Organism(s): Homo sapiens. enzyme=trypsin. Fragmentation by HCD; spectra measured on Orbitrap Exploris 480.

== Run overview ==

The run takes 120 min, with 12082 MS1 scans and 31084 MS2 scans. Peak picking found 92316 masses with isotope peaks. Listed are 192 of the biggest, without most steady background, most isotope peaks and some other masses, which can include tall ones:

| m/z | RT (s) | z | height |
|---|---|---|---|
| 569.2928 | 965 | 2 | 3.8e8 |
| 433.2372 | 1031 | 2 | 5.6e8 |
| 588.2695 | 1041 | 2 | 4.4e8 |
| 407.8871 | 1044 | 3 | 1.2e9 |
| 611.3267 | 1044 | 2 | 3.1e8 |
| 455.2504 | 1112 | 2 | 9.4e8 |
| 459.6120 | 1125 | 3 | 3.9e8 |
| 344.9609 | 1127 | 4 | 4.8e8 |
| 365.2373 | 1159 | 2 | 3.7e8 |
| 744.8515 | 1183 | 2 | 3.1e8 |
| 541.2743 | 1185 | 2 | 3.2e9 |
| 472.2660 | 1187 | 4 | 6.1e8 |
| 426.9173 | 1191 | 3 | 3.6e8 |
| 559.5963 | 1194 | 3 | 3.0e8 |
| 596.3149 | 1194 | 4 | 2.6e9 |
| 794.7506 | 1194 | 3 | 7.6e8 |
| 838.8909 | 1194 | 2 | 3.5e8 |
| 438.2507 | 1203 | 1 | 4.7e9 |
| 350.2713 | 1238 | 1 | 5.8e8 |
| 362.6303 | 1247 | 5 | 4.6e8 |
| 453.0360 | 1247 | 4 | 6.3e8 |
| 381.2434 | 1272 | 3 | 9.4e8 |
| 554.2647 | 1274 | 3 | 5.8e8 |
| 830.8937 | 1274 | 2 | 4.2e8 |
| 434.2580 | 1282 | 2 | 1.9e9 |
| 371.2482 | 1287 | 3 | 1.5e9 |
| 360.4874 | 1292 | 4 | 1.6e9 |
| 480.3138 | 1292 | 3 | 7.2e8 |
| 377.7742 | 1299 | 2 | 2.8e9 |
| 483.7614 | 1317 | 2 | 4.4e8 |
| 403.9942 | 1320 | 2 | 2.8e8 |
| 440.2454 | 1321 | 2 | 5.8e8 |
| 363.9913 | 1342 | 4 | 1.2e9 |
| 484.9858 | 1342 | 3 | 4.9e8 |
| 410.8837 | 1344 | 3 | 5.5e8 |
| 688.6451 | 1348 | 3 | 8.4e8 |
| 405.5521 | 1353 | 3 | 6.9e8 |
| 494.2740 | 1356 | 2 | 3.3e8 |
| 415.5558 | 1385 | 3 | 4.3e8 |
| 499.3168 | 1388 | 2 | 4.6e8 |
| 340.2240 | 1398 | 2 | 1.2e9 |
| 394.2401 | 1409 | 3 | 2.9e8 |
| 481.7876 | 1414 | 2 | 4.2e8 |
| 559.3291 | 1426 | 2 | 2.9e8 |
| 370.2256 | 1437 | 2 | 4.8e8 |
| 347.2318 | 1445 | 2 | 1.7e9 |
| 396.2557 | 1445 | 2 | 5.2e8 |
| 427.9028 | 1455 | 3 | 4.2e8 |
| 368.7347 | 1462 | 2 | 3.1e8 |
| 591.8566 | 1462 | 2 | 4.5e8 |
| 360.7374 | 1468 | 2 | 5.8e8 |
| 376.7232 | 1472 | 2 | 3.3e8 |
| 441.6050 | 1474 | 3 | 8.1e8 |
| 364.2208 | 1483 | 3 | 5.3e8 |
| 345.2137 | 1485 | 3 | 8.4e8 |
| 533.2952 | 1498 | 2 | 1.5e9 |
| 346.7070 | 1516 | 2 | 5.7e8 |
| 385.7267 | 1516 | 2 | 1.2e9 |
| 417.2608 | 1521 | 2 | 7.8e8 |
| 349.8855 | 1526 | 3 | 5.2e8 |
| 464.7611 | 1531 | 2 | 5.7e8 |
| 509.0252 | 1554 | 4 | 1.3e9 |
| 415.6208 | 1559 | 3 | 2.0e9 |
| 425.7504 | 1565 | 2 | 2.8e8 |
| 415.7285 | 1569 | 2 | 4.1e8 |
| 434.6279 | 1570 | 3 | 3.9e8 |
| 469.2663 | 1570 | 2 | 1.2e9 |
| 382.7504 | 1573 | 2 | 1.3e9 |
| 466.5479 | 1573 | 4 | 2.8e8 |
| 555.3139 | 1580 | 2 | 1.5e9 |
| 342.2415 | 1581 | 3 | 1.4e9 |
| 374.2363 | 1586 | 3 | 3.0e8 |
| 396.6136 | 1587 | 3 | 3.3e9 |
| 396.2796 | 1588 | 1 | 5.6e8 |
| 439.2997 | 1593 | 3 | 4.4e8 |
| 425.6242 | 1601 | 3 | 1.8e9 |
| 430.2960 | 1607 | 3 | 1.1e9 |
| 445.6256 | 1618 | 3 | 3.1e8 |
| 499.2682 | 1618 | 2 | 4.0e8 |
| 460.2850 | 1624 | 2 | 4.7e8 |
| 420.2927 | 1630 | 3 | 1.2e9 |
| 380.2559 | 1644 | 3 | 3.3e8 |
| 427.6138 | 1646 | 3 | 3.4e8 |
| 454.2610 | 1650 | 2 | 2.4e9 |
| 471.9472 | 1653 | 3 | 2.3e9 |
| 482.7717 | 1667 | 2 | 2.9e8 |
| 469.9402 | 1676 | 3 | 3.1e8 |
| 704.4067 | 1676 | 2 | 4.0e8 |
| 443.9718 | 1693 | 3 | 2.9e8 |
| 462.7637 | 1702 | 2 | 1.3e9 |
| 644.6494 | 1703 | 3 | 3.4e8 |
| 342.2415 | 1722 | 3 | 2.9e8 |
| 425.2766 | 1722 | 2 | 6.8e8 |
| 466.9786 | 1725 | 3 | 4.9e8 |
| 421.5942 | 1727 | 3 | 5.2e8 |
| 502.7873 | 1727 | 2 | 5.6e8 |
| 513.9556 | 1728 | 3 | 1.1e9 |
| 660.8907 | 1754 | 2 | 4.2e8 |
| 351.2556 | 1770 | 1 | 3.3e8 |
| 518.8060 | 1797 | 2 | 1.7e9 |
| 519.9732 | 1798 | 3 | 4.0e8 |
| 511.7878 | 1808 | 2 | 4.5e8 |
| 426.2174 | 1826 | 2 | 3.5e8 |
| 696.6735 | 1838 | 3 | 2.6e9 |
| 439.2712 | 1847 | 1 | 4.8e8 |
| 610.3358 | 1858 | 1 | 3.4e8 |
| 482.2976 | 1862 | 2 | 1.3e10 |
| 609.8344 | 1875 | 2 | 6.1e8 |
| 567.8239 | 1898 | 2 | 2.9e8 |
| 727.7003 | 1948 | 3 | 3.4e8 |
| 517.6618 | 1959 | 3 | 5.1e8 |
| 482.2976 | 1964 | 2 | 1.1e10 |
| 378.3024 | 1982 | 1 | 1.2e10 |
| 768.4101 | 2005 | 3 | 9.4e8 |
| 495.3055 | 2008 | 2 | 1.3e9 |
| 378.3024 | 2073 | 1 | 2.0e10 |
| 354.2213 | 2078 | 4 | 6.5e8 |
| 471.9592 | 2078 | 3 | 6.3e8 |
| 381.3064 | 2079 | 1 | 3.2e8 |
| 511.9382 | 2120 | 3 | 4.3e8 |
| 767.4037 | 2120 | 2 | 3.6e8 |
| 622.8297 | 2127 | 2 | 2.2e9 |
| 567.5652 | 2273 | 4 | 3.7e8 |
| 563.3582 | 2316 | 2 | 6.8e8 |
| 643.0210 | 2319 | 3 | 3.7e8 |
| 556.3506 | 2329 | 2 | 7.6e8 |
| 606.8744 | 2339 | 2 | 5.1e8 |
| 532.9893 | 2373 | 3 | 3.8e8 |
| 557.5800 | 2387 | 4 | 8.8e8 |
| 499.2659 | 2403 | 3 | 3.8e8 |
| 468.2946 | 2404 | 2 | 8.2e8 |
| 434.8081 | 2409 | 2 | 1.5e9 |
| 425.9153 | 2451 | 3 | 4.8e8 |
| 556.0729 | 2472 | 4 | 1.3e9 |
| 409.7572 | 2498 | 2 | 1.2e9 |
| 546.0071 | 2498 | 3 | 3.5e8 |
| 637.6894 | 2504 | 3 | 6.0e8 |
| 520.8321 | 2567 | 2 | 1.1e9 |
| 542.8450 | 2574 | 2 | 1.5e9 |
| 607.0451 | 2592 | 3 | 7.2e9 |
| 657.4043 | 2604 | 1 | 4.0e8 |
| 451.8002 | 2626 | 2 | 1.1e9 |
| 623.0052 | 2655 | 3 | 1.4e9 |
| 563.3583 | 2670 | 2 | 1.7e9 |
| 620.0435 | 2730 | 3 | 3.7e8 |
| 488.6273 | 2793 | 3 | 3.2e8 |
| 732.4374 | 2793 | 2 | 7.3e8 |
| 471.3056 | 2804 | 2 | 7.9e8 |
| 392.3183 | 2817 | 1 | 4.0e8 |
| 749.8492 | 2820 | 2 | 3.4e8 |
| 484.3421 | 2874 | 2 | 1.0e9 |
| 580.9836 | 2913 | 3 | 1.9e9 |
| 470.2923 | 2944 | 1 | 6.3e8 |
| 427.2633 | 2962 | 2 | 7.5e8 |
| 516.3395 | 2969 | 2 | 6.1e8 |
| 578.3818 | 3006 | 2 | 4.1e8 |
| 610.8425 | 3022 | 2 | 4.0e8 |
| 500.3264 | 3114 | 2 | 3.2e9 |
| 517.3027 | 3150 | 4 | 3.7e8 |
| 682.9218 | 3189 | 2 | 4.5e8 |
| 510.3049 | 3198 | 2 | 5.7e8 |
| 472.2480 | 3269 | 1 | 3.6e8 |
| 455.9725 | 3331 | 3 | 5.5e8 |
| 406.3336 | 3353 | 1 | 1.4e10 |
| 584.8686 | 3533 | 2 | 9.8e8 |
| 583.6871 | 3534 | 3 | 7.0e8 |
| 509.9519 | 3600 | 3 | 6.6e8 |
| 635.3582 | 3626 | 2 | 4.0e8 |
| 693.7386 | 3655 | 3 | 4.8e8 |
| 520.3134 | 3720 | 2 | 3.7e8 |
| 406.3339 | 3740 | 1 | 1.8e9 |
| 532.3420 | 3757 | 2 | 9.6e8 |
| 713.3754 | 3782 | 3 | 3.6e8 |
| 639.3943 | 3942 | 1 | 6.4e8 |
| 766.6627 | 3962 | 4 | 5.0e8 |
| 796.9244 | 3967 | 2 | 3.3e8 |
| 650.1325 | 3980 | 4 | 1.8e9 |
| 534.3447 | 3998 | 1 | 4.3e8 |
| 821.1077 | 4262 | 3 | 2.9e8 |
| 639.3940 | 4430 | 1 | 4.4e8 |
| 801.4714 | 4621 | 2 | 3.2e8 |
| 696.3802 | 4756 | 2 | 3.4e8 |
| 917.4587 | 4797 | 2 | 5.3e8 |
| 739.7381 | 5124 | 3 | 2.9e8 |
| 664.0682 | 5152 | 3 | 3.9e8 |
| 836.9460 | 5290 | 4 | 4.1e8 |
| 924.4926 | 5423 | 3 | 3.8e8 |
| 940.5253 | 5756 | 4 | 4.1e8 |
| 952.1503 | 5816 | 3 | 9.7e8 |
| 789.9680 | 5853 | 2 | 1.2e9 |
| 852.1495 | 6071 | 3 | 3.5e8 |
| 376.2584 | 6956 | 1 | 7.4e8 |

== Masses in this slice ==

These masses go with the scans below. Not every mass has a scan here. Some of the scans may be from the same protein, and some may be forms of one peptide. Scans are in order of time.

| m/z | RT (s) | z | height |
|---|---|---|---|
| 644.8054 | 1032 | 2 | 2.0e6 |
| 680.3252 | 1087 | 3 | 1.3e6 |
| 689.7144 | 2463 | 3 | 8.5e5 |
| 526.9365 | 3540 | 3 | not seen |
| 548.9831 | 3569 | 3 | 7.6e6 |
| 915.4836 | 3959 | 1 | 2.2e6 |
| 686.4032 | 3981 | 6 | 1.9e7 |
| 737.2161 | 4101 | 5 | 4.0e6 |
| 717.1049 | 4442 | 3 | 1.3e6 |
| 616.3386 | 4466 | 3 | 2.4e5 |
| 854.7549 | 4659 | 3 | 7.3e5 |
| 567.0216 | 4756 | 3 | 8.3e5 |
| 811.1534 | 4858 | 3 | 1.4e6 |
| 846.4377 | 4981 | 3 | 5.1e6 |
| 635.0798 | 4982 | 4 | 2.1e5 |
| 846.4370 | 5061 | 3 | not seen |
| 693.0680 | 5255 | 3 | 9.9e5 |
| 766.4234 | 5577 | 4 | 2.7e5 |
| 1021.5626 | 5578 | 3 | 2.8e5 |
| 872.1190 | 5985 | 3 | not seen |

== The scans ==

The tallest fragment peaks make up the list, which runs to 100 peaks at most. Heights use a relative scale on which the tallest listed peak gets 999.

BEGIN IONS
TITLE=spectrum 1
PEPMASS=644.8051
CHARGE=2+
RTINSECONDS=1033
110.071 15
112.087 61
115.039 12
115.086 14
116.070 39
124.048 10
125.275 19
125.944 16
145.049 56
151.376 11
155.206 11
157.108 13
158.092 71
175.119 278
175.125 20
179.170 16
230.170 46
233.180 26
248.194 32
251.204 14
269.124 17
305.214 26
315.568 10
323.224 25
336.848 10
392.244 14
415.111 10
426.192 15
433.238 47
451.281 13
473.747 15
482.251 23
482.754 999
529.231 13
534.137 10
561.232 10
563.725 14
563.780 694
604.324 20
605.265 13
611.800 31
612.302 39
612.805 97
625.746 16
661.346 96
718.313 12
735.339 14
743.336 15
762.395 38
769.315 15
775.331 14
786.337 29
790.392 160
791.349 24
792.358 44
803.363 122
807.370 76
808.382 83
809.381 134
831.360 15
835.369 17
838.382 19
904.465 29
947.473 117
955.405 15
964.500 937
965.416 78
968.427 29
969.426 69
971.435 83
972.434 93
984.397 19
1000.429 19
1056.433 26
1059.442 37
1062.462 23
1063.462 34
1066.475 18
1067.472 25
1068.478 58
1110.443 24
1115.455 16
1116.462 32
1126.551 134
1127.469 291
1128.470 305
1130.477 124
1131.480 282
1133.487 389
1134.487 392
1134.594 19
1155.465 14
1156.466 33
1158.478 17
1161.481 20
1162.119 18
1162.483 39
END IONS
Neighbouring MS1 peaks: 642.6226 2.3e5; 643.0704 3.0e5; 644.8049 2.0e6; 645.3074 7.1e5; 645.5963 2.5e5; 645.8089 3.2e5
Likeliest peptide: not identified

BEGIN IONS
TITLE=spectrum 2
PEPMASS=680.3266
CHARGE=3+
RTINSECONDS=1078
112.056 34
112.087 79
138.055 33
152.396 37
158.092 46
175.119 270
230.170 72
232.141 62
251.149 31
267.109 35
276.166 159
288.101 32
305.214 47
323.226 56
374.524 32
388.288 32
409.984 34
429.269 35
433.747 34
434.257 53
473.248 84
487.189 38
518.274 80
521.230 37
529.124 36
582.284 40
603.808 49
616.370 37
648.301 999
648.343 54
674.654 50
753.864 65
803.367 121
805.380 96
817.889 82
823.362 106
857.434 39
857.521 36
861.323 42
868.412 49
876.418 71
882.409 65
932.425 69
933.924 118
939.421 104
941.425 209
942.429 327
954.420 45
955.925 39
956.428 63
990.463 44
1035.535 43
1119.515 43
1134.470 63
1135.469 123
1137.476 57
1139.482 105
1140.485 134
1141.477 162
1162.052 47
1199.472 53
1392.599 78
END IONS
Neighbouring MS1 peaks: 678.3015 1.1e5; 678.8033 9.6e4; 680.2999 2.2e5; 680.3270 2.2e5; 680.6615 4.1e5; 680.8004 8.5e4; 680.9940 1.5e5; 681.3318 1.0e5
Likeliest peptide: [+304.2071]-EGRGESENAGTNQETR [high]
Protein: Serine/arginine-rich splicing factor 4 (SRSF4, Q08170)
What each peak is: 175.119 = y1 | 276.166 = y2 | 805.380 = y7 | 876.418 = y8 | 990.463 = y9 | 1392.599 = y13 | 803.367 = y15++ | 434.257 = b1 | 582.284 = b8++ | 753.864 = b12++ | 817.889 = b13++ | 882.409 = b14++ | 158.092 = y1-NH3 | 674.654 = precursor-NH3+++ | 112.087 = Imm-R-NH3 | 305.214 = cleaved tag

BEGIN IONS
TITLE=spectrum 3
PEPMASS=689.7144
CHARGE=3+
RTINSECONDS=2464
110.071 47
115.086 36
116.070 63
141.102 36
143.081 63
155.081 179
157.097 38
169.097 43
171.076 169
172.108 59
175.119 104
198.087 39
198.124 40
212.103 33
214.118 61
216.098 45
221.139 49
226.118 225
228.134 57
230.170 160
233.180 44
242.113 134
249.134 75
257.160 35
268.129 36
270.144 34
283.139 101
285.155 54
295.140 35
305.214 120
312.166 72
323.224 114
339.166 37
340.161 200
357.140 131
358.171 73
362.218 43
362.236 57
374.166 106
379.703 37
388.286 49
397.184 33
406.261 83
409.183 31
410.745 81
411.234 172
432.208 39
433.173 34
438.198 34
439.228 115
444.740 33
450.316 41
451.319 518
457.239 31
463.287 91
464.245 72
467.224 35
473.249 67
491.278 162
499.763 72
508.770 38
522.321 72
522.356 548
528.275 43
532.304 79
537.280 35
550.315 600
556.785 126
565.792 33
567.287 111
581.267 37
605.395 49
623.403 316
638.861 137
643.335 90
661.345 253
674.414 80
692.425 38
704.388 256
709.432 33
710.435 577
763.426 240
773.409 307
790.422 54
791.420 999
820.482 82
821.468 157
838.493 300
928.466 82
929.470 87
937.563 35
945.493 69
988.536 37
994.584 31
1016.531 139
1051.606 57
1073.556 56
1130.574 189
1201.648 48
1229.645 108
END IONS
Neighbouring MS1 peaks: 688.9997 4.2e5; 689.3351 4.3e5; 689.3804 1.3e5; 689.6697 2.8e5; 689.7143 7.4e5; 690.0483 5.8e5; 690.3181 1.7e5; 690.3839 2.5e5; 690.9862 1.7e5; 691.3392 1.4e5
Likeliest peptide: [+304.2071]-TGSPGSPGAGGVQSTAK[+304.2071] [high]
Protein: Cytoplasmic dynein 1 light intermediate chain 2 (DYNC1LI2, O43237)
What each peak is: 451.319 = y1 | 522.356 = y2 | 623.403 = y3 | 710.435 = y4 | 838.493 = y5 | 937.563 = y6 | 994.584 = y7 | 1051.606 = y8 | 638.861 = y11++ | 406.261 = b1 | 463.287 = b2 | 550.315 = b3 | 704.388 = b5 | 791.420 = b6 | 945.493 = b8 | 1016.531 = b9 | 1073.556 = b10 | 1130.574 = b11 | 1229.645 = b12 | 605.395 = y3-H2O | 692.425 = y4-H2O | 820.482 = y5-H2O | 821.468 = y5-NH3 | 410.745 = y5-H2O++ | 411.234 = y5-NH3++ | 532.304 = b3-H2O | 773.409 = b6-H2O | 522.321 = a3 | 763.426 = a6 | 988.536 = a9 | 1201.648 = a12 | 155.081 = int PG | 157.097 = int GV | 198.087 = int QS-H2O | 214.118 = int GGV | 216.098 = int QS | 226.118 = int PGA | 228.134 = int VQ | 242.113 = int GSP | 283.139 = int PGAG | 285.155 = int GVQ | 339.166 = int PGSP | 340.161 = int PGAGG | 439.228 = int PGAGGV | 467.224 = int PGSPGA | 305.214 = cleaved tag

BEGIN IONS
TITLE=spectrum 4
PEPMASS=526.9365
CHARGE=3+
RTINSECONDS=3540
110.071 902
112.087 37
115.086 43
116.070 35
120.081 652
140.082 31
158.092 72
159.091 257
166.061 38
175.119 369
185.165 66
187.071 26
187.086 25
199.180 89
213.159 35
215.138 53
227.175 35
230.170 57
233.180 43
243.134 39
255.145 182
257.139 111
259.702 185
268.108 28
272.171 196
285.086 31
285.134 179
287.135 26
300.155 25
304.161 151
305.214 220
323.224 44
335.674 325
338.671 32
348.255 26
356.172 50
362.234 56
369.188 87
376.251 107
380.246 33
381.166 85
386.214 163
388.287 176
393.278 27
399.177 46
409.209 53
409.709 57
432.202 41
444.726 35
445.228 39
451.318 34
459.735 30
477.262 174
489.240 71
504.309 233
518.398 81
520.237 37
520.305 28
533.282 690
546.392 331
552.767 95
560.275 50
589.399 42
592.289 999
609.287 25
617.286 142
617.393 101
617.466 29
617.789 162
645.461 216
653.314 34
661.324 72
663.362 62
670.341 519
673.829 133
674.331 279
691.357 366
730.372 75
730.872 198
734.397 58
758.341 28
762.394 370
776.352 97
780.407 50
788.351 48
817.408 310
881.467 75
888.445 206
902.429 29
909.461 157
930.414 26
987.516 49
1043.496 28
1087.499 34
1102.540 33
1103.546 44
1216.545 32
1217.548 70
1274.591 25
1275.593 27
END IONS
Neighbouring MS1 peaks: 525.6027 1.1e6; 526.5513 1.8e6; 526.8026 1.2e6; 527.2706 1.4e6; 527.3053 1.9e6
Likeliest peptide: [+304.2071]-GN[+0.9840]DVAFHFNPR [high]
Protein: Galectin-3 (LGALS3, P17931)
What each peak is: 175.119 = y1 | 272.171 = y2 | 386.214 = y3 | 533.282 = y4 | 670.341 = y5 | 335.674 = y5++ | 817.408 = y6 | 409.209 = y6++ | 888.445 = y7 | 444.726 = y7++ | 987.516 = y8 | 1102.540 = y9 | 609.287 = y10++ | 362.234 = b1 | 477.262 = b2 | 592.289 = b3 | 691.357 = b4 | 762.394 = b5 | 909.461 = b6 | 158.092 = y1-NH3 | 255.145 = y2-NH3 | 369.188 = y3-NH3 | 653.314 = y5-NH3 | 674.331 = b4-NH3 | 663.362 = a4 | 734.397 = a5 | 881.467 = a6 | 257.139 = int FH-CO | 285.134 = int FH | 356.172 = int AFH | 399.177 = int HFN | 432.202 = int FHF | 110.071 = Imm-H | 112.087 = Imm-R-NH3 | 120.081 = Imm-F | 305.214 = cleaved tag | 1103.546 = y9 isotope

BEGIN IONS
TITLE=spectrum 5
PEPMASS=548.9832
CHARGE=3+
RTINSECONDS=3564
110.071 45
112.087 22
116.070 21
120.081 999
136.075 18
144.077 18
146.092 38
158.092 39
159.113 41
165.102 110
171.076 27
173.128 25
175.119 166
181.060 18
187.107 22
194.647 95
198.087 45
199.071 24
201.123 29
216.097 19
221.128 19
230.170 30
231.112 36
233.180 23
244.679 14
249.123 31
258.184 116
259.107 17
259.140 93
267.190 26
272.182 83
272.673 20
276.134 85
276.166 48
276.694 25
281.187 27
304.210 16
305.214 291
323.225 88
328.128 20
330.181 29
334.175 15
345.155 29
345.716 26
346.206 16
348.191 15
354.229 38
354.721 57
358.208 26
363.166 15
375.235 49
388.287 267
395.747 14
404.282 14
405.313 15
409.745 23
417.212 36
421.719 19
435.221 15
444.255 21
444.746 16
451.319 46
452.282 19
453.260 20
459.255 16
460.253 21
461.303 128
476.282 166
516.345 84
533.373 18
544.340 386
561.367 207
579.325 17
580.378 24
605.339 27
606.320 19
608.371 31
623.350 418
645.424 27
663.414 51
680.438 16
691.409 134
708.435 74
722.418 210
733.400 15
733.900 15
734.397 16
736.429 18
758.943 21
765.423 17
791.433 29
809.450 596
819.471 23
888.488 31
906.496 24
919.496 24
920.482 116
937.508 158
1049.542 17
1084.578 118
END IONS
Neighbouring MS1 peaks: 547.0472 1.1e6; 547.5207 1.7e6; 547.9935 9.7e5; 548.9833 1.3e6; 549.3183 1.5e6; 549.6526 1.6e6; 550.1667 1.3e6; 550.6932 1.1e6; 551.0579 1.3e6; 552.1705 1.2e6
Likeliest peptide: QK[+304.2071]FQSVFTVTR [high]
Protein: Complement C1q subcomponent subunit C (C1QC, P02747)
What each peak is: 175.119 = y1 | 276.166 = y2 | 375.235 = y3 | 476.282 = y4 | 623.350 = y5 | 722.418 = y6 | 809.450 = y7 | 937.508 = y8 | 1084.578 = y9 | 758.943 = y10++ | 561.367 = b2 | 281.187 = b2++ | 708.435 = b3 | 354.721 = b3++ | 158.092 = y1-NH3 | 259.140 = y2-NH3 | 358.208 = y3-NH3 | 459.255 = y4-NH3 | 605.339 = y5-H2O | 606.320 = y5-NH3 | 791.433 = y7-H2O | 919.496 = y8-H2O | 920.482 = y8-NH3 | 460.253 = y8-H2O++ | 544.340 = b2-NH3 | 272.182 = b2-H2O++ | 272.673 = b2-NH3++ | 691.409 = b3-NH3 | 345.716 = b3-H2O++ | 346.206 = b3-NH3++ | 819.471 = b4-NH3 | 409.745 = b4-H2O++ | 906.496 = b5-NH3 | 453.260 = b5-H2O++ | 533.373 = a2 | 680.438 = a3 | 159.113 = int SV-CO | 173.128 = int TV-CO | 187.107 = int SV | 198.087 = int QS-H2O | 201.123 = int TV | 216.097 = int QS | 221.128 = int FT-CO | 231.112 = int FT-H2O | 249.123 = int FT | 276.134 = int FQ | 330.181 = int VFT-H2O | 334.175 = int SVF | 345.155 = int FQS-H2O | 348.191 = int VFT | 363.166 = int FQS | 435.221 = int SVFT | 580.378 = int K[+304.2071]F | 112.087 = Imm-R-NH3 | 120.081 = Imm-F | 305.214 = cleaved tag

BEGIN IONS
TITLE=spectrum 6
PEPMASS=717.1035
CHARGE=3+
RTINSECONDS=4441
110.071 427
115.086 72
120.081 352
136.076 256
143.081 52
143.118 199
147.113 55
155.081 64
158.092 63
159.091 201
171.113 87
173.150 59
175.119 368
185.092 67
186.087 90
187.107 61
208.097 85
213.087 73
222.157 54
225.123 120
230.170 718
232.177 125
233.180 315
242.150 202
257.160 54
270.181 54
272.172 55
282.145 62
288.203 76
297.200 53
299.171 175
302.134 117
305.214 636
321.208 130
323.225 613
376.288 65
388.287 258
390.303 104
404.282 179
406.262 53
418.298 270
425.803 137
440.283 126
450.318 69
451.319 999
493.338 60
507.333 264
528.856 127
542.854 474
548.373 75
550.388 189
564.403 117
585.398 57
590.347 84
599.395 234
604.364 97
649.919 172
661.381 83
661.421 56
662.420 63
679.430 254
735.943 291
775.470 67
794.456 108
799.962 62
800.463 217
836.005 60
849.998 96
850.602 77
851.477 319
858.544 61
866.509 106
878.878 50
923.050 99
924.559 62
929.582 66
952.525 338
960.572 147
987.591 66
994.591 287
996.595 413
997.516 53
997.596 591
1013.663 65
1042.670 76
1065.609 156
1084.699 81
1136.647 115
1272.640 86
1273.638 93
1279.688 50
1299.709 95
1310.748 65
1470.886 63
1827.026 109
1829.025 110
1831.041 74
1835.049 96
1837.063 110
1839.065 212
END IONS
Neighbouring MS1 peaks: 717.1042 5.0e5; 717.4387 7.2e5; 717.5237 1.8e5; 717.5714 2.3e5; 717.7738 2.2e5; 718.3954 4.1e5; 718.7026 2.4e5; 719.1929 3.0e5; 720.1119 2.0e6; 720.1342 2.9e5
Likeliest peptide: [+304.2071]-LK[+304.2071]YALTGDEVK[+304.2071] [high]
Protein: Small ribosomal subunit protein eS4, X isoform (RPS4X, P62701) (or a close relative)
What each peak is: 451.319 = y1 | 550.388 = y2 | 679.430 = y3 | 794.456 = y4 | 851.477 = y5 | 952.525 = y6 | 1065.609 = y7 | 1136.647 = y8 | 1299.709 = y9 | 866.509 = y10++ | 418.298 = b1 | 850.602 = b2 | 425.803 = b2++ | 1013.663 = b3 | 507.333 = b3++ | 1084.699 = b4 | 542.854 = b4++ | 599.395 = b5++ | 649.919 = b6++ | 1470.886 = b8 | 735.943 = b8++ | 800.463 = b9++ | 849.998 = b10++ | 661.421 = y3-H2O | 390.303 = a1 | 136.076 = Imm-Y | 305.214 = cleaved tag

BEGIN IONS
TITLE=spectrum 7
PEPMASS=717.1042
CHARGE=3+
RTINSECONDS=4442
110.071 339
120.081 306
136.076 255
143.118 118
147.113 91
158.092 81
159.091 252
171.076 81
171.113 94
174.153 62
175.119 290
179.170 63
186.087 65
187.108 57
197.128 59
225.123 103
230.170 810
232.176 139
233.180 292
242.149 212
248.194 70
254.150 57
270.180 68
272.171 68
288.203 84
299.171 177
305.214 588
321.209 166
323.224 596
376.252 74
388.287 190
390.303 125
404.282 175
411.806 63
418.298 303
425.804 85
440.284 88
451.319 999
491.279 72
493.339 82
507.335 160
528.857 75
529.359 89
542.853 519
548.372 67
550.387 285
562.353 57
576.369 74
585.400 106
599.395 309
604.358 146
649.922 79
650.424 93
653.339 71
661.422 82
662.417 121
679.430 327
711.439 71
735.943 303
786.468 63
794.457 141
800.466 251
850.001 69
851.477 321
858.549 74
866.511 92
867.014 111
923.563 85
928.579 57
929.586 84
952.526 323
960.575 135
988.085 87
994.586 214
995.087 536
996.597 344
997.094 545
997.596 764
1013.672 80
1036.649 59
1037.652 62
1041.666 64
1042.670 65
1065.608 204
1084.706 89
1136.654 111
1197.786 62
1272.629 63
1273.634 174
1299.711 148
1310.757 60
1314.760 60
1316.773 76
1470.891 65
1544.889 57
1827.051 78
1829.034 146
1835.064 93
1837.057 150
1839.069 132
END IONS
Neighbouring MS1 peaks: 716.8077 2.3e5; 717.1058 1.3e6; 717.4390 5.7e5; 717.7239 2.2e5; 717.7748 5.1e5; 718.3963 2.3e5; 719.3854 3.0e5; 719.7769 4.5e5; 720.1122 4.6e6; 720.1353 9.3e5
The same precursor as scan 6 and at about the same time. The peaks in common include that scan's y3, y4, y5, y6, y7, y8, y9 and y10++.
Likeliest peptide: [+304.2071]-LK[+304.2071]YALTGDEVK[+304.2071] [high]
Protein: Small ribosomal subunit protein eS4, X isoform (RPS4X, P62701) (or a close relative)
What each peak is: 451.319 = y1 | 550.387 = y2 | 679.430 = y3 | 794.457 = y4 | 851.477 = y5 | 952.526 = y6 | 1065.608 = y7 | 1136.654 = y8 | 1299.711 = y9 | 866.511 = y10++ | 418.298 = b1 | 425.804 = b2++ | 1013.672 = b3 | 507.335 = b3++ | 1084.706 = b4 | 542.853 = b4++ | 1197.786 = b5 | 599.395 = b5++ | 649.922 = b6++ | 1470.891 = b8 | 735.943 = b8++ | 800.466 = b9++ | 850.001 = b10++ | 661.422 = y3-H2O | 390.303 = a1 | 136.076 = Imm-Y | 305.214 = cleaved tag | 650.424 = b6++ isotope | 867.014 = y10++ isotope

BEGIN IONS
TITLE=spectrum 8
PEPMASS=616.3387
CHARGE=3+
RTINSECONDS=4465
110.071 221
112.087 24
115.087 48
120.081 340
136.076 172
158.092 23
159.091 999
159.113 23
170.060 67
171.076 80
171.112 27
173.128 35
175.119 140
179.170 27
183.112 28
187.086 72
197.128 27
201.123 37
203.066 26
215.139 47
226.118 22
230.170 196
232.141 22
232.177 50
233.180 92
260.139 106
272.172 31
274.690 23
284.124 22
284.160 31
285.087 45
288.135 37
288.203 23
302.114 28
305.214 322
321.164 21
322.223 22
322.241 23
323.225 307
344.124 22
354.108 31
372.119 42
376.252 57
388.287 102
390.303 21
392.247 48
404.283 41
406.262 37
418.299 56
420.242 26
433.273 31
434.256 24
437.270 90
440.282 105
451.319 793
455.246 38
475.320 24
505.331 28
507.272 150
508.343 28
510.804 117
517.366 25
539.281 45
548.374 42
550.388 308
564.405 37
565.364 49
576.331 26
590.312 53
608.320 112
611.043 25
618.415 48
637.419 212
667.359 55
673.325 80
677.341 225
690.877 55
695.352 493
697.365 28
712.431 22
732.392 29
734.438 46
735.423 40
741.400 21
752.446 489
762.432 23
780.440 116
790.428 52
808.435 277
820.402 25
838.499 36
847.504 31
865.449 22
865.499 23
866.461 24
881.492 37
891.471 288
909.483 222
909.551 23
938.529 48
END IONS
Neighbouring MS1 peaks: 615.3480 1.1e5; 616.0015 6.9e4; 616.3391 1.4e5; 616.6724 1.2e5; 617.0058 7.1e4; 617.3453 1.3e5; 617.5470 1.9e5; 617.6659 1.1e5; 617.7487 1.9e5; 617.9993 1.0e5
Likeliest peptide: [+304.2071]-SDTSLTWN[+0.9840]SVK[+304.2071] [fairly high]
Protein: Lactotransferrin (LTF, P02788)
What each peak is: 451.319 = y1 | 550.388 = y2 | 637.419 = y3 | 752.446 = y4 | 938.529 = y5 | 392.247 = b1 | 507.272 = b2 | 608.320 = b3 | 695.352 = b4 | 808.435 = b5 | 909.483 = b6 | 734.438 = y4-H2O | 735.423 = y4-NH3 | 590.312 = b3-H2O | 677.341 = b4-H2O | 790.428 = b5-H2O | 891.471 = b6-H2O | 667.359 = a4 | 780.440 = a5 | 881.492 = a6 | 173.128 = int SL-CO | 183.112 = int SL-H2O | 197.128 = int LT-H2O | 201.123 = int SL | 203.066 = int N[+0.9840]S | 215.139 = int LT | 260.139 = int TW-CO | 288.135 = int TW | 302.114 = int WN[+0.9840] | 159.091 = Imm-W | 305.214 = cleaved tag

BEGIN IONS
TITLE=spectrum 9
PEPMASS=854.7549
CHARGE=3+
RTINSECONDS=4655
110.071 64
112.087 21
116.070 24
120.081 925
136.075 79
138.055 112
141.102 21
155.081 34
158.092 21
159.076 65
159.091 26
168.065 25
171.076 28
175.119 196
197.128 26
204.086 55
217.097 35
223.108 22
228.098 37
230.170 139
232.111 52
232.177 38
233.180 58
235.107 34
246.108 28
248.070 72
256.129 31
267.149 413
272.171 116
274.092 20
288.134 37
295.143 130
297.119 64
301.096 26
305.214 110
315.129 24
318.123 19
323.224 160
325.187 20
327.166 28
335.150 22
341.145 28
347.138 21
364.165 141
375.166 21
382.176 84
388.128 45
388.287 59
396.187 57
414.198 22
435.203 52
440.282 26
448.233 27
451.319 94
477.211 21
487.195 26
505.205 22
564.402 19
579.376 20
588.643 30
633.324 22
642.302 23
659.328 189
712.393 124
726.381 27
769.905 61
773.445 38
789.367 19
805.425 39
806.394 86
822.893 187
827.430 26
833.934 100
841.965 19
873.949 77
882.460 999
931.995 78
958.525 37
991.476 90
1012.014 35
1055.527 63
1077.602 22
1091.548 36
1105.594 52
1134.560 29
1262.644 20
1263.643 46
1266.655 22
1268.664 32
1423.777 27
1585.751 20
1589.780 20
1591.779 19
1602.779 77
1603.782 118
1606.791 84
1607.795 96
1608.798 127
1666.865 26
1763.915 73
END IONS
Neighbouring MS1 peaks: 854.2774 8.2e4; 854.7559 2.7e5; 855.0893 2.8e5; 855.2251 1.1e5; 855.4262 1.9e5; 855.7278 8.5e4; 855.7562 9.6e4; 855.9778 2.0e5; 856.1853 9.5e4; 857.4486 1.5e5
Likeliest peptide: FFSASC[+57.0215]VPGADK[+304.2071]GQFPNLC[+57.0215]R [high]
Protein: Lactotransferrin (LTF, P02788)
What each peak is: 175.119 = y1 | 335.150 = y2 | 448.233 = y3 | 659.328 = y5 | 806.394 = y6 | 991.476 = y8 | 1423.777 = y9 | 712.393 = y9++ | 769.905 = y10++ | 805.425 = y11++ | 1666.865 = y12 | 833.934 = y12++ | 1763.915 = y13 | 882.460 = y13++ | 931.995 = y14++ | 1012.014 = y15++ | 1055.527 = y16++ | 1134.560 = y18++ | 295.143 = b2 | 382.176 = b3 | 158.092 = y1-NH3 | 318.123 = y2-NH3 | 642.302 = y5-NH3 | 789.367 = y6-NH3 | 873.949 = y13-NH3++ | 364.165 = b3-H2O | 435.203 = b4-H2O | 267.149 = a2 | 155.081 = int PG | 159.076 = int SA | 197.128 = int VP | 217.097 = int FS-H2O | 228.098 = int SAS-H2O | 235.107 = int FS | 246.108 = int SAS | 248.070 = int SC[+57.0215] | 325.187 = int PNL | 341.145 = int PGAD | 347.138 = int SC[+57.0215]V | 773.445 = int PGADK[+304.2071] | 112.087 = Imm-R-NH3 | 120.081 = Imm-F | 305.214 = cleaved tag

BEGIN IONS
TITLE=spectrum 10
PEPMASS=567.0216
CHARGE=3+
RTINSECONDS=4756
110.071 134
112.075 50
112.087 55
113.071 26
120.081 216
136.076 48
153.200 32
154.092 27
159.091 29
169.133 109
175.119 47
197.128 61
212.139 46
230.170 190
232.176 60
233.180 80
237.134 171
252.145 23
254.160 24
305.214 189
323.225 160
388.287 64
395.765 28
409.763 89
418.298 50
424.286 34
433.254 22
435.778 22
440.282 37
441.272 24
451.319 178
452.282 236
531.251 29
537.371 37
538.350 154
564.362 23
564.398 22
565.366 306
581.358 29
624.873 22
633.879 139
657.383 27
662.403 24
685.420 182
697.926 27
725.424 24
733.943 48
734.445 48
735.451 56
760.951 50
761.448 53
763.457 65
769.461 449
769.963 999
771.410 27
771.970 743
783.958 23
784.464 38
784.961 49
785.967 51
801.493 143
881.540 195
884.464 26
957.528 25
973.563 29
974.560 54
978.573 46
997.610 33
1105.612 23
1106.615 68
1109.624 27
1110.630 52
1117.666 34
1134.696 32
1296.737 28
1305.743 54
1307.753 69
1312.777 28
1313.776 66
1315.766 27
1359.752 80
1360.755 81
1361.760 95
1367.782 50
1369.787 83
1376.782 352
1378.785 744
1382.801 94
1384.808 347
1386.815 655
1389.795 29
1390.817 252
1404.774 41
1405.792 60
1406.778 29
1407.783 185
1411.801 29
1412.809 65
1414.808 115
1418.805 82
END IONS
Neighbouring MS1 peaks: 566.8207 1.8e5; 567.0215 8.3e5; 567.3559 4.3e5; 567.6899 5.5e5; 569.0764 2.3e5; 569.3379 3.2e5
Likeliest peptide: [+304.2071]-FLPRPVFSK[+304.2071] [high]
Protein: Glutathione S-transferase Mu 1 (GSTM1, P09488)
What each peak is: 451.319 = y1 | 538.350 = y2 | 685.420 = y3 | 881.540 = y5 | 441.272 = y5++ | 1134.696 = y7 | 452.282 = b1 | 565.366 = b2 | 409.763 = b4++ | 581.358 = b7++ | 624.873 = b8++ | 1117.666 = y7-NH3 | 801.493 = b4-NH3 | 997.610 = b6-NH3 | 424.286 = a1 | 537.371 = a2 | 112.087 = Imm-R-NH3 | 120.081 = Imm-F | 305.214 = cleaved tag

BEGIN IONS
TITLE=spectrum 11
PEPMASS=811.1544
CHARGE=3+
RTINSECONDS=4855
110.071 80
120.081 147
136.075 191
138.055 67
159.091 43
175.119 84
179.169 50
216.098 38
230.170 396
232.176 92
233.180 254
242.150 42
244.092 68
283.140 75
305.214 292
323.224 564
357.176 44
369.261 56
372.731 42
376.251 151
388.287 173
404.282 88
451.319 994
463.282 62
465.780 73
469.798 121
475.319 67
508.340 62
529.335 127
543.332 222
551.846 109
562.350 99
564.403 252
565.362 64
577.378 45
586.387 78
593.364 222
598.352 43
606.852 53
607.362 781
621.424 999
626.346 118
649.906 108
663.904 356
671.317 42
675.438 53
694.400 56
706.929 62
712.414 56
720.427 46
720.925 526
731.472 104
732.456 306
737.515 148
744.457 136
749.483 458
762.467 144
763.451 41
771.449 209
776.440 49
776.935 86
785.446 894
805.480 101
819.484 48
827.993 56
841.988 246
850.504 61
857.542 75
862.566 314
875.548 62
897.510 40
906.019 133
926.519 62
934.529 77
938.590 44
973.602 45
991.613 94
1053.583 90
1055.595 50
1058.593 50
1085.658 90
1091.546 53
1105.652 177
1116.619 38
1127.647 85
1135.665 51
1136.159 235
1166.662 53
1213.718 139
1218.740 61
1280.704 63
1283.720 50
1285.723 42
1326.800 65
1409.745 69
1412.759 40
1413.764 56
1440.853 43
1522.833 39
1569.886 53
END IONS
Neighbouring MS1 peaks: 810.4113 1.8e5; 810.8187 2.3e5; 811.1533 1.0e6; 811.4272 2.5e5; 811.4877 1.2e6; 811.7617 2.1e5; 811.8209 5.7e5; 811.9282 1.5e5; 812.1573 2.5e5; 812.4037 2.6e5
Likeliest peptide: [+304.2071]-K[+304.2071]GGSFQLNELQGLK[+304.2071] [high]
Protein: Lactotransferrin (LTF, P02788)
What each peak is: 451.319 = y1 | 564.403 = y2 | 621.424 = y3 | 749.483 = y4 | 862.566 = y5 | 991.613 = y6 | 1105.652 = y7 | 1218.740 = y8 | 737.515 = b1 | 369.261 = b1++ | 938.590 = b4 | 469.798 = b4++ | 1085.658 = b5 | 543.332 = b5++ | 1213.718 = b6 | 607.362 = b6++ | 1326.800 = b7 | 663.904 = b7++ | 1440.853 = b8 | 720.925 = b8++ | 1569.886 = b9 | 785.446 = b9++ | 841.988 = b10++ | 906.019 = b11++ | 934.529 = b12++ | 731.472 = y4-H2O | 732.456 = y4-NH3 | 973.602 = y6-H2O | 598.352 = b6-H2O++ | 712.414 = b8-NH3++ | 776.440 = b9-H2O++ | 776.935 = b9-NH3++ | 897.510 = b11-NH3++ | 805.480 = precursor-NH3+++ | 216.098 = int NE-CO | 242.150 = int QL | 244.092 = int NE | 357.176 = int LNE | 120.081 = Imm-F | 305.214 = cleaved tag

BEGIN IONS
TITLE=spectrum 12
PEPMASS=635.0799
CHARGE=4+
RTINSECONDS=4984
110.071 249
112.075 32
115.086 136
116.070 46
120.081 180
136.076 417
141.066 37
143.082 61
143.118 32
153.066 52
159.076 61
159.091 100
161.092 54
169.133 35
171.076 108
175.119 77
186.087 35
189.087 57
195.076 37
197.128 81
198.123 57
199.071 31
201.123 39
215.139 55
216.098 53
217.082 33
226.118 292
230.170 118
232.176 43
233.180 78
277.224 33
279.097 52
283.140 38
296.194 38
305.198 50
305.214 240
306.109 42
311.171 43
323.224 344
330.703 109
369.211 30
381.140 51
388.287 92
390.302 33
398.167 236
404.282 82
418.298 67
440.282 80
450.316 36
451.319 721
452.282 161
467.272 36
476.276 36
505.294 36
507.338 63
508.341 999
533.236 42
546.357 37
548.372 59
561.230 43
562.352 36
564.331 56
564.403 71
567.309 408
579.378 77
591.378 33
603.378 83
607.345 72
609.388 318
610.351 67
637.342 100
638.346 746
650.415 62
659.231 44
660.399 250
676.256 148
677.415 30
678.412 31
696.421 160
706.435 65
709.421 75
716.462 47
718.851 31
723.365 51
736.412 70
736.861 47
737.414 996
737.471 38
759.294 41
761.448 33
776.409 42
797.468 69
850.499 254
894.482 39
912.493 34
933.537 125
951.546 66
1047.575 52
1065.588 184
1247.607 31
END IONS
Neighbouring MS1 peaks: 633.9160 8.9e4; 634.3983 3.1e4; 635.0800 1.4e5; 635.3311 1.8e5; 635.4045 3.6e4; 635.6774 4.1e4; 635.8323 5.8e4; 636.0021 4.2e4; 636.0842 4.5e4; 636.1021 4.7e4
Likeliest peptide: [+304.2071]-FN[+0.9840]AVLTNPQGDYDTSTGK[+304.2071] [high]
Protein: Complement C1q subcomponent subunit C (C1QC, P02747)
What each peak is: 451.319 = y1 | 508.341 = y2 | 609.388 = y3 | 305.198 = y3++ | 696.421 = y4 | 797.468 = y5 | 912.493 = y6 | 1247.607 = y9 | 736.861 = y11++ | 452.282 = b1 | 567.309 = b2 | 638.346 = b3 | 737.414 = b4 | 850.499 = b5 | 951.546 = b6 | 1065.588 = b7 | 591.378 = y3-H2O | 296.194 = y3-H2O++ | 678.412 = y4-H2O | 894.482 = y6-H2O | 933.537 = b6-H2O | 1047.575 = b7-H2O | 610.351 = a3 | 709.421 = a4 | 141.066 = int TG-H2O | 159.076 = int TG | 161.092 = int TS-CO | 171.076 = int TS-H2O | 186.087 = int QG | 189.087 = int TS | 197.128 = int LT-H2O | 198.123 = int PQ-CO | 199.071 = int DT-H2O | 215.139 = int LT | 216.098 = int TN | 217.082 = int DT | 226.118 = int PQ | 279.097 = int DY | 283.140 = int PQG | 398.167 = int PQGD | 561.230 = int PQGDY | 676.256 = int PQGDYD | 120.081 = Imm-F | 136.076 = Imm-Y | 305.214 = cleaved tag

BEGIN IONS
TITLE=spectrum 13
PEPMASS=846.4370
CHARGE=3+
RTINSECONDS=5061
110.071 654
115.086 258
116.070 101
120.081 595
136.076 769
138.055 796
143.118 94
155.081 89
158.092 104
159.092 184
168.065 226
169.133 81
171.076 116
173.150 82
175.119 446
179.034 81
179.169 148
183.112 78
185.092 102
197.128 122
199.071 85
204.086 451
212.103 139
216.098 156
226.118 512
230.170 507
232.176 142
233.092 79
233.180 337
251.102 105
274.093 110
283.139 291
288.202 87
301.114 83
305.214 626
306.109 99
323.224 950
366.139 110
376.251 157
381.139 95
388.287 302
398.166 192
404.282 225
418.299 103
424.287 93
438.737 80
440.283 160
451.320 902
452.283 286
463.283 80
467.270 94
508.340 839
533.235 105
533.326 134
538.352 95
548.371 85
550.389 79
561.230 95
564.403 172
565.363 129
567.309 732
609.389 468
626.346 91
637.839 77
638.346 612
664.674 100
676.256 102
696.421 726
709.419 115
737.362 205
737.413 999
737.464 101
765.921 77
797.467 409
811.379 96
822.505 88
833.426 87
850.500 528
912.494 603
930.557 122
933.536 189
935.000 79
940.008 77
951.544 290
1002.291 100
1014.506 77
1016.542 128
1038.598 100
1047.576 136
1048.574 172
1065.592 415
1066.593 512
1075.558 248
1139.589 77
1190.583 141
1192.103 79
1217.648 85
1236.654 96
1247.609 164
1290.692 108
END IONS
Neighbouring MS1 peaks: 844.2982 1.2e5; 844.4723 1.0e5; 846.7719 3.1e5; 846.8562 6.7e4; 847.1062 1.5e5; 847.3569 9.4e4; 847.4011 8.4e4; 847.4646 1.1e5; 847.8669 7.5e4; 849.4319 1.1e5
The same neutral mass as scan 12, in a different charge state. Recurring here: that scan's b7, y1, y2, y3, y4, y5, y6 and y9.
Likeliest peptide: [+304.2071]-FN[+0.9840]AVLTNPQGDYDTSTGK[+304.2071] [high]
Protein: Complement C1q subcomponent subunit C (C1QC, P02747)
What each peak is: 451.320 = y1 | 508.340 = y2 | 609.389 = y3 | 696.421 = y4 | 797.467 = y5 | 912.494 = y6 | 1075.558 = y7 | 1190.583 = y8 | 1247.609 = y9 | 452.283 = b1 | 567.309 = b2 | 638.346 = b3 | 737.413 = b4 | 850.500 = b5 | 951.544 = b6 | 1065.592 = b7 | 1290.692 = b9 | 933.536 = b6-H2O | 1047.576 = b7-H2O | 424.287 = a1 | 709.419 = a4 | 822.505 = a5 | 212.103 = int NP | 216.098 = int TN | 226.118 = int PQ | 283.139 = int PQG | 301.114 = int QGD | 398.166 = int PQGD | 561.230 = int PQGDY | 676.256 = int PQGDYD | 120.081 = Imm-F | 136.076 = Imm-Y | 305.214 = cleaved tag | 1048.574 = b7-H2O isotope | 1066.593 = b7 isotope

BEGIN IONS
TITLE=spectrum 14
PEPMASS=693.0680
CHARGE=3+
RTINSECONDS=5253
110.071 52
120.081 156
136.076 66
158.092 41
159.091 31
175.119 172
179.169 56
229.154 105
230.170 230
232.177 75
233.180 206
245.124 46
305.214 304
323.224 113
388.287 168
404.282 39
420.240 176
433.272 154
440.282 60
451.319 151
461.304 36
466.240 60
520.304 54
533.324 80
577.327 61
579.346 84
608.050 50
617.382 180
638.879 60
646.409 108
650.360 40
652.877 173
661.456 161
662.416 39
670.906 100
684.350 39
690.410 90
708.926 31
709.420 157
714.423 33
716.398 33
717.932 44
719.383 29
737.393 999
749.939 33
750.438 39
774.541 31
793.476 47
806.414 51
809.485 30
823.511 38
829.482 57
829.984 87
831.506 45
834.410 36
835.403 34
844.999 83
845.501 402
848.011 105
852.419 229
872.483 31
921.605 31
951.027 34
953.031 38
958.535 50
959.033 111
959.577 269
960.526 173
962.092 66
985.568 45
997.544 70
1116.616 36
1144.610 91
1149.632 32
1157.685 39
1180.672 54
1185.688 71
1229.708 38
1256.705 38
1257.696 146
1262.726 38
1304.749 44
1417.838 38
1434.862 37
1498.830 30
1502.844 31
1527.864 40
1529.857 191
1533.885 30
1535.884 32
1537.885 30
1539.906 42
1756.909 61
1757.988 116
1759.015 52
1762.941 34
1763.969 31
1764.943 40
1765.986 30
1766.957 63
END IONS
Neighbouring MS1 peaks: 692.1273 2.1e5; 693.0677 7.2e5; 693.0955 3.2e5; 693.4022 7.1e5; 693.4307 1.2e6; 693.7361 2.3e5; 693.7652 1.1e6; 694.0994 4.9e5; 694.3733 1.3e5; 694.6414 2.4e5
Likeliest peptide: [+304.2071]-DLLFK[+304.2071]DSAIGFSR [high]
Protein: Lactotransferrin (LTF, P02788)
What each peak is: 175.119 = y1 | 466.240 = y4 | 650.360 = y6 | 737.393 = y7 | 852.419 = y8 | 716.398 = y10++ | 829.482 = y12++ | 420.240 = b1 | 533.324 = b2 | 646.409 = b3 | 793.476 = b4 | 670.906 = b6++ | 714.423 = b7++ | 749.939 = b8++ | 158.092 = y1-NH3 | 245.124 = y2-NH3 | 719.383 = y7-H2O | 834.410 = y8-H2O | 120.081 = Imm-F | 305.214 = cleaved tag | 750.438 = b8++ isotope | 829.984 = y12++ isotope

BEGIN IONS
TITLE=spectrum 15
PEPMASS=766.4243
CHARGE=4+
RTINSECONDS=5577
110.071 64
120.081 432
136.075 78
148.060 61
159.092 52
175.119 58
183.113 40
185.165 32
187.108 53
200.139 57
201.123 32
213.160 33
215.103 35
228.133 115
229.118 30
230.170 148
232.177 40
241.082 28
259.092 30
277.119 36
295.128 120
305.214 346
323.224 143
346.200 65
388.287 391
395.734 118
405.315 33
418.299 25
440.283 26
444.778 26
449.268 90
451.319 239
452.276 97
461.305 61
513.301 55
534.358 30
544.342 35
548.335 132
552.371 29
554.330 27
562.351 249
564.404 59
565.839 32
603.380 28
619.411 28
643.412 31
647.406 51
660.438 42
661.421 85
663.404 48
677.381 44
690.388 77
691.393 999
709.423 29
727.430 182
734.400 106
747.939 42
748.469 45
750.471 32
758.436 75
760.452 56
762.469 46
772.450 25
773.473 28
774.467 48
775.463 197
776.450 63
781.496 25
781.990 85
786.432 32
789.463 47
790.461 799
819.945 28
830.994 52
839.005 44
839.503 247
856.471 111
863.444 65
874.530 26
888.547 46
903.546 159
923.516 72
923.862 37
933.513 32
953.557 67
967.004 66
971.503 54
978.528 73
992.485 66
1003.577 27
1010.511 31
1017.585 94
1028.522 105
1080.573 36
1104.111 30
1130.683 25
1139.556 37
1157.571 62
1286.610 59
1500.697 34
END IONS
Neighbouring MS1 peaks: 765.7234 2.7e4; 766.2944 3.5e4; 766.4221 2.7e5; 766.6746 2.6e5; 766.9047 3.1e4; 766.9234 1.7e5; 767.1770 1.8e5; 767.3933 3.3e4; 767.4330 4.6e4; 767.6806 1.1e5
Likeliest peptide: [+304.2071]-GSLEVLNLK[+304.2071]DVEEGDEK[+304.2071]FE [high]
Protein: Ribosome maturation protein SBDS (SBDS, Q9Y3A5)
What each peak is: 148.060 = y1 | 295.128 = y2 | 727.430 = y3 | 856.471 = y4 | 971.503 = y5 | 1028.522 = y6 | 1157.571 = y7 | 1286.610 = y8 | 1500.697 = y10 | 967.004 = y11++ | 1080.573 = y13++ | 449.268 = b2 | 562.351 = b3 | 691.393 = b4 | 790.461 = b5 | 903.546 = b6 | 1017.585 = b7 | 1130.683 = b8 | 781.990 = b9++ | 839.503 = b10++ | 953.557 = b12++ | 1104.111 = b15++ | 923.516 = b17+++ | 277.119 = y2-H2O | 709.423 = y3-H2O | 1010.511 = y6-H2O | 1139.556 = y7-H2O | 544.342 = b3-H2O | 772.450 = b5-H2O | 773.473 = b9-NH3++ | 830.994 = b10-NH3++ | 534.358 = a3 | 762.469 = a5 | 183.113 = int SL-H2O | 185.165 = int VL-CO | 187.108 = int DV-CO | 200.139 = int LN-CO | 201.123 = int SL | 213.160 = int VL | 215.103 = int DV | 228.133 = int LN | 229.118 = int EV | 241.082 = int EE-H2O | 259.092 = int EE | 440.283 = int VLNL | 548.335 = int K[+304.2071]D | 647.406 = int K[+304.2071]DV | 660.438 = int NLK[+304.2071] | 661.421 = int LK[+304.2071]D | 677.381 = int DEK[+304.2071] | 734.400 = int GDEK[+304.2071] | 775.463 = int NLK[+304.2071]D | 776.450 = int K[+304.2071]DVE | 120.081 = Imm-F | 305.214 = cleaved tag

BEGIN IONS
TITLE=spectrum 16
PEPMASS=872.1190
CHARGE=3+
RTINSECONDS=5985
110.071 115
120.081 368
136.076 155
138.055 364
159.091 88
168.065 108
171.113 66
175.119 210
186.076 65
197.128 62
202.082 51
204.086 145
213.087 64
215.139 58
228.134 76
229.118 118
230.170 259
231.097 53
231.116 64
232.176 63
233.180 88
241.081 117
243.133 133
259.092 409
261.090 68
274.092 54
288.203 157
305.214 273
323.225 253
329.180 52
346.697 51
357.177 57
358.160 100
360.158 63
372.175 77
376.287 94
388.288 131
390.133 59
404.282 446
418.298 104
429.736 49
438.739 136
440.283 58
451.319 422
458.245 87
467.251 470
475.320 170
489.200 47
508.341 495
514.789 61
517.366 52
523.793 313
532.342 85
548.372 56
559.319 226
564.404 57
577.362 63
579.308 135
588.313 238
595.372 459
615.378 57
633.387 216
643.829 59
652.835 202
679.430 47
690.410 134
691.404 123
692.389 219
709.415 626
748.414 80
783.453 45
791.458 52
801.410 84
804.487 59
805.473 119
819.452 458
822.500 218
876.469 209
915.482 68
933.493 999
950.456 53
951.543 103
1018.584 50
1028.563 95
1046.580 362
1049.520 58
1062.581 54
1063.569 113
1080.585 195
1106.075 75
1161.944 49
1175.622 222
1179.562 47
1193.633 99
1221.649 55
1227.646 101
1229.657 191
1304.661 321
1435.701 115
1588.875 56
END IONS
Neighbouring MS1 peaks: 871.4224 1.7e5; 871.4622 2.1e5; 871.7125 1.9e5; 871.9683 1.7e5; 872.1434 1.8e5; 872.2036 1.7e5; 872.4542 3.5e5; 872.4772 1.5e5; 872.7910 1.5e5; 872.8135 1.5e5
Likeliest peptide: [+304.2071]-VAGTGEGGLEEMVEELNSGK[+304.2071] [high]
Protein: Drebrin-like protein (DBNL, Q9UJU6)
What each peak is: 451.319 = y1 | 508.341 = y2 | 595.372 = y3 | 709.415 = y4 | 822.500 = y5 | 951.543 = y6 | 1080.585 = y7 | 404.282 = b1 | 475.320 = b2 | 532.342 = b3 | 633.387 = b4 | 690.410 = b5 | 819.452 = b6 | 876.469 = b7 | 933.493 = b8 | 1046.580 = b9 | 1175.622 = b10 | 1304.661 = b11 | 1435.701 = b12 | 577.362 = y3-H2O | 691.404 = y4-H2O | 692.389 = y4-NH3 | 346.697 = y4-NH3++ | 804.487 = y5-H2O | 805.473 = y5-NH3 | 1062.581 = y7-H2O | 615.378 = b4-H2O | 915.482 = b8-H2O | 1028.563 = b9-H2O | 376.287 = a1 | 791.458 = a6 | 1018.584 = a9 | 171.113 = int GL | 202.082 = int NS | 215.139 = int LE-CO | 228.134 = int LN | 229.118 = int VE | 231.097 = int EE-CO | 231.116 = int MV | 241.081 = int EE-H2O | 243.133 = int LE | 259.092 = int EE | 261.090 = int EM | 357.177 = int ELN | 358.160 = int VEE | 360.158 = int EMV | 372.175 = int LEE | 390.133 = int EEM | 489.200 = int EEMV | 305.214 = cleaved tag

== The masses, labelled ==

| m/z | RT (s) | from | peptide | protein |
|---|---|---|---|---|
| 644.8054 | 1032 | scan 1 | unknown | - |
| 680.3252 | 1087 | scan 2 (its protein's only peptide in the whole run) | [+304.2071]-EGRGESENAGTNQETR | SRSF4 (rests on one peptide) |
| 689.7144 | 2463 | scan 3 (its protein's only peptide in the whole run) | [+304.2071]-TGSPGSPGAGGVQSTAK[+304.2071] | DYNC1LI2 (rests on one peptide) |
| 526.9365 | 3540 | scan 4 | [+304.2071]-GN[+0.9840]DVAFHFNPR | LGALS3 |
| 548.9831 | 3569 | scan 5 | QK[+304.2071]FQSVFTVTR | C1QC |
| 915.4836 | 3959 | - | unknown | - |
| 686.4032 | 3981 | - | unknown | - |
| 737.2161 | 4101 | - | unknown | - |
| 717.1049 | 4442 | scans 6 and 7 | [+304.2071]-LK[+304.2071]YALTGDEVK[+304.2071] | RPS4X (or a close relative) |
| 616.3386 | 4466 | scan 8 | [+304.2071]-SDTSLTWN[+0.9840]SVK[+304.2071] | LTF |
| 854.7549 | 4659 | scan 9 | FFSASC[+57.0215]VPGADK[+304.2071]GQFPNLC[+57.0215]R | LTF |
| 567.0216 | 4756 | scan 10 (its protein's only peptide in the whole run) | [+304.2071]-FLPRPVFSK[+304.2071] | GSTM1 (rests on one peptide) |
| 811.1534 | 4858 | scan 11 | [+304.2071]-K[+304.2071]GGSFQLNELQGLK[+304.2071] | LTF |
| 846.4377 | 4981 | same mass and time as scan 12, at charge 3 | [+304.2071]-FN[+0.9840]AVLTNPQGDYDTSTGK[+304.2071] | C1QC |
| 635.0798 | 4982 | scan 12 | [+304.2071]-FN[+0.9840]AVLTNPQGDYDTSTGK[+304.2071] | C1QC |
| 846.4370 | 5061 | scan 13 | [+304.2071]-FN[+0.9840]AVLTNPQGDYDTSTGK[+304.2071] | C1QC |
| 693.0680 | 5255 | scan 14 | [+304.2071]-DLLFK[+304.2071]DSAIGFSR | LTF |
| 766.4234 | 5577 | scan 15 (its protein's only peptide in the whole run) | [+304.2071]-GSLEVLNLK[+304.2071]DVEEGDEK[+304.2071]FE | SBDS (rests on one peptide) |
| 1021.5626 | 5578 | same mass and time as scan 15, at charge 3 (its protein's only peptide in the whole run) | [+304.2071]-GSLEVLNLK[+304.2071]DVEEGDEK[+304.2071]FE | SBDS (rests on one peptide) |
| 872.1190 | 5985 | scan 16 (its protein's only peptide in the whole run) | [+304.2071]-VAGTGEGGLEEMVEELNSGK[+304.2071] | DBNL (rests on one peptide) |

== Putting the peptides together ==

- Scans 5, 12 and 13: 2 peptides of Complement C1q subcomponent subunit C (C1QC, P02747). These scans cover residues 116-126 and 140-157 of its 245 residues.
- Scans 8, 9, 11 and 14: 4 peptides of Lactotransferrin (LTF, P02788). These scans cover residues 119-132, 171-190, 316-328 and 463-473 of its 710 residues.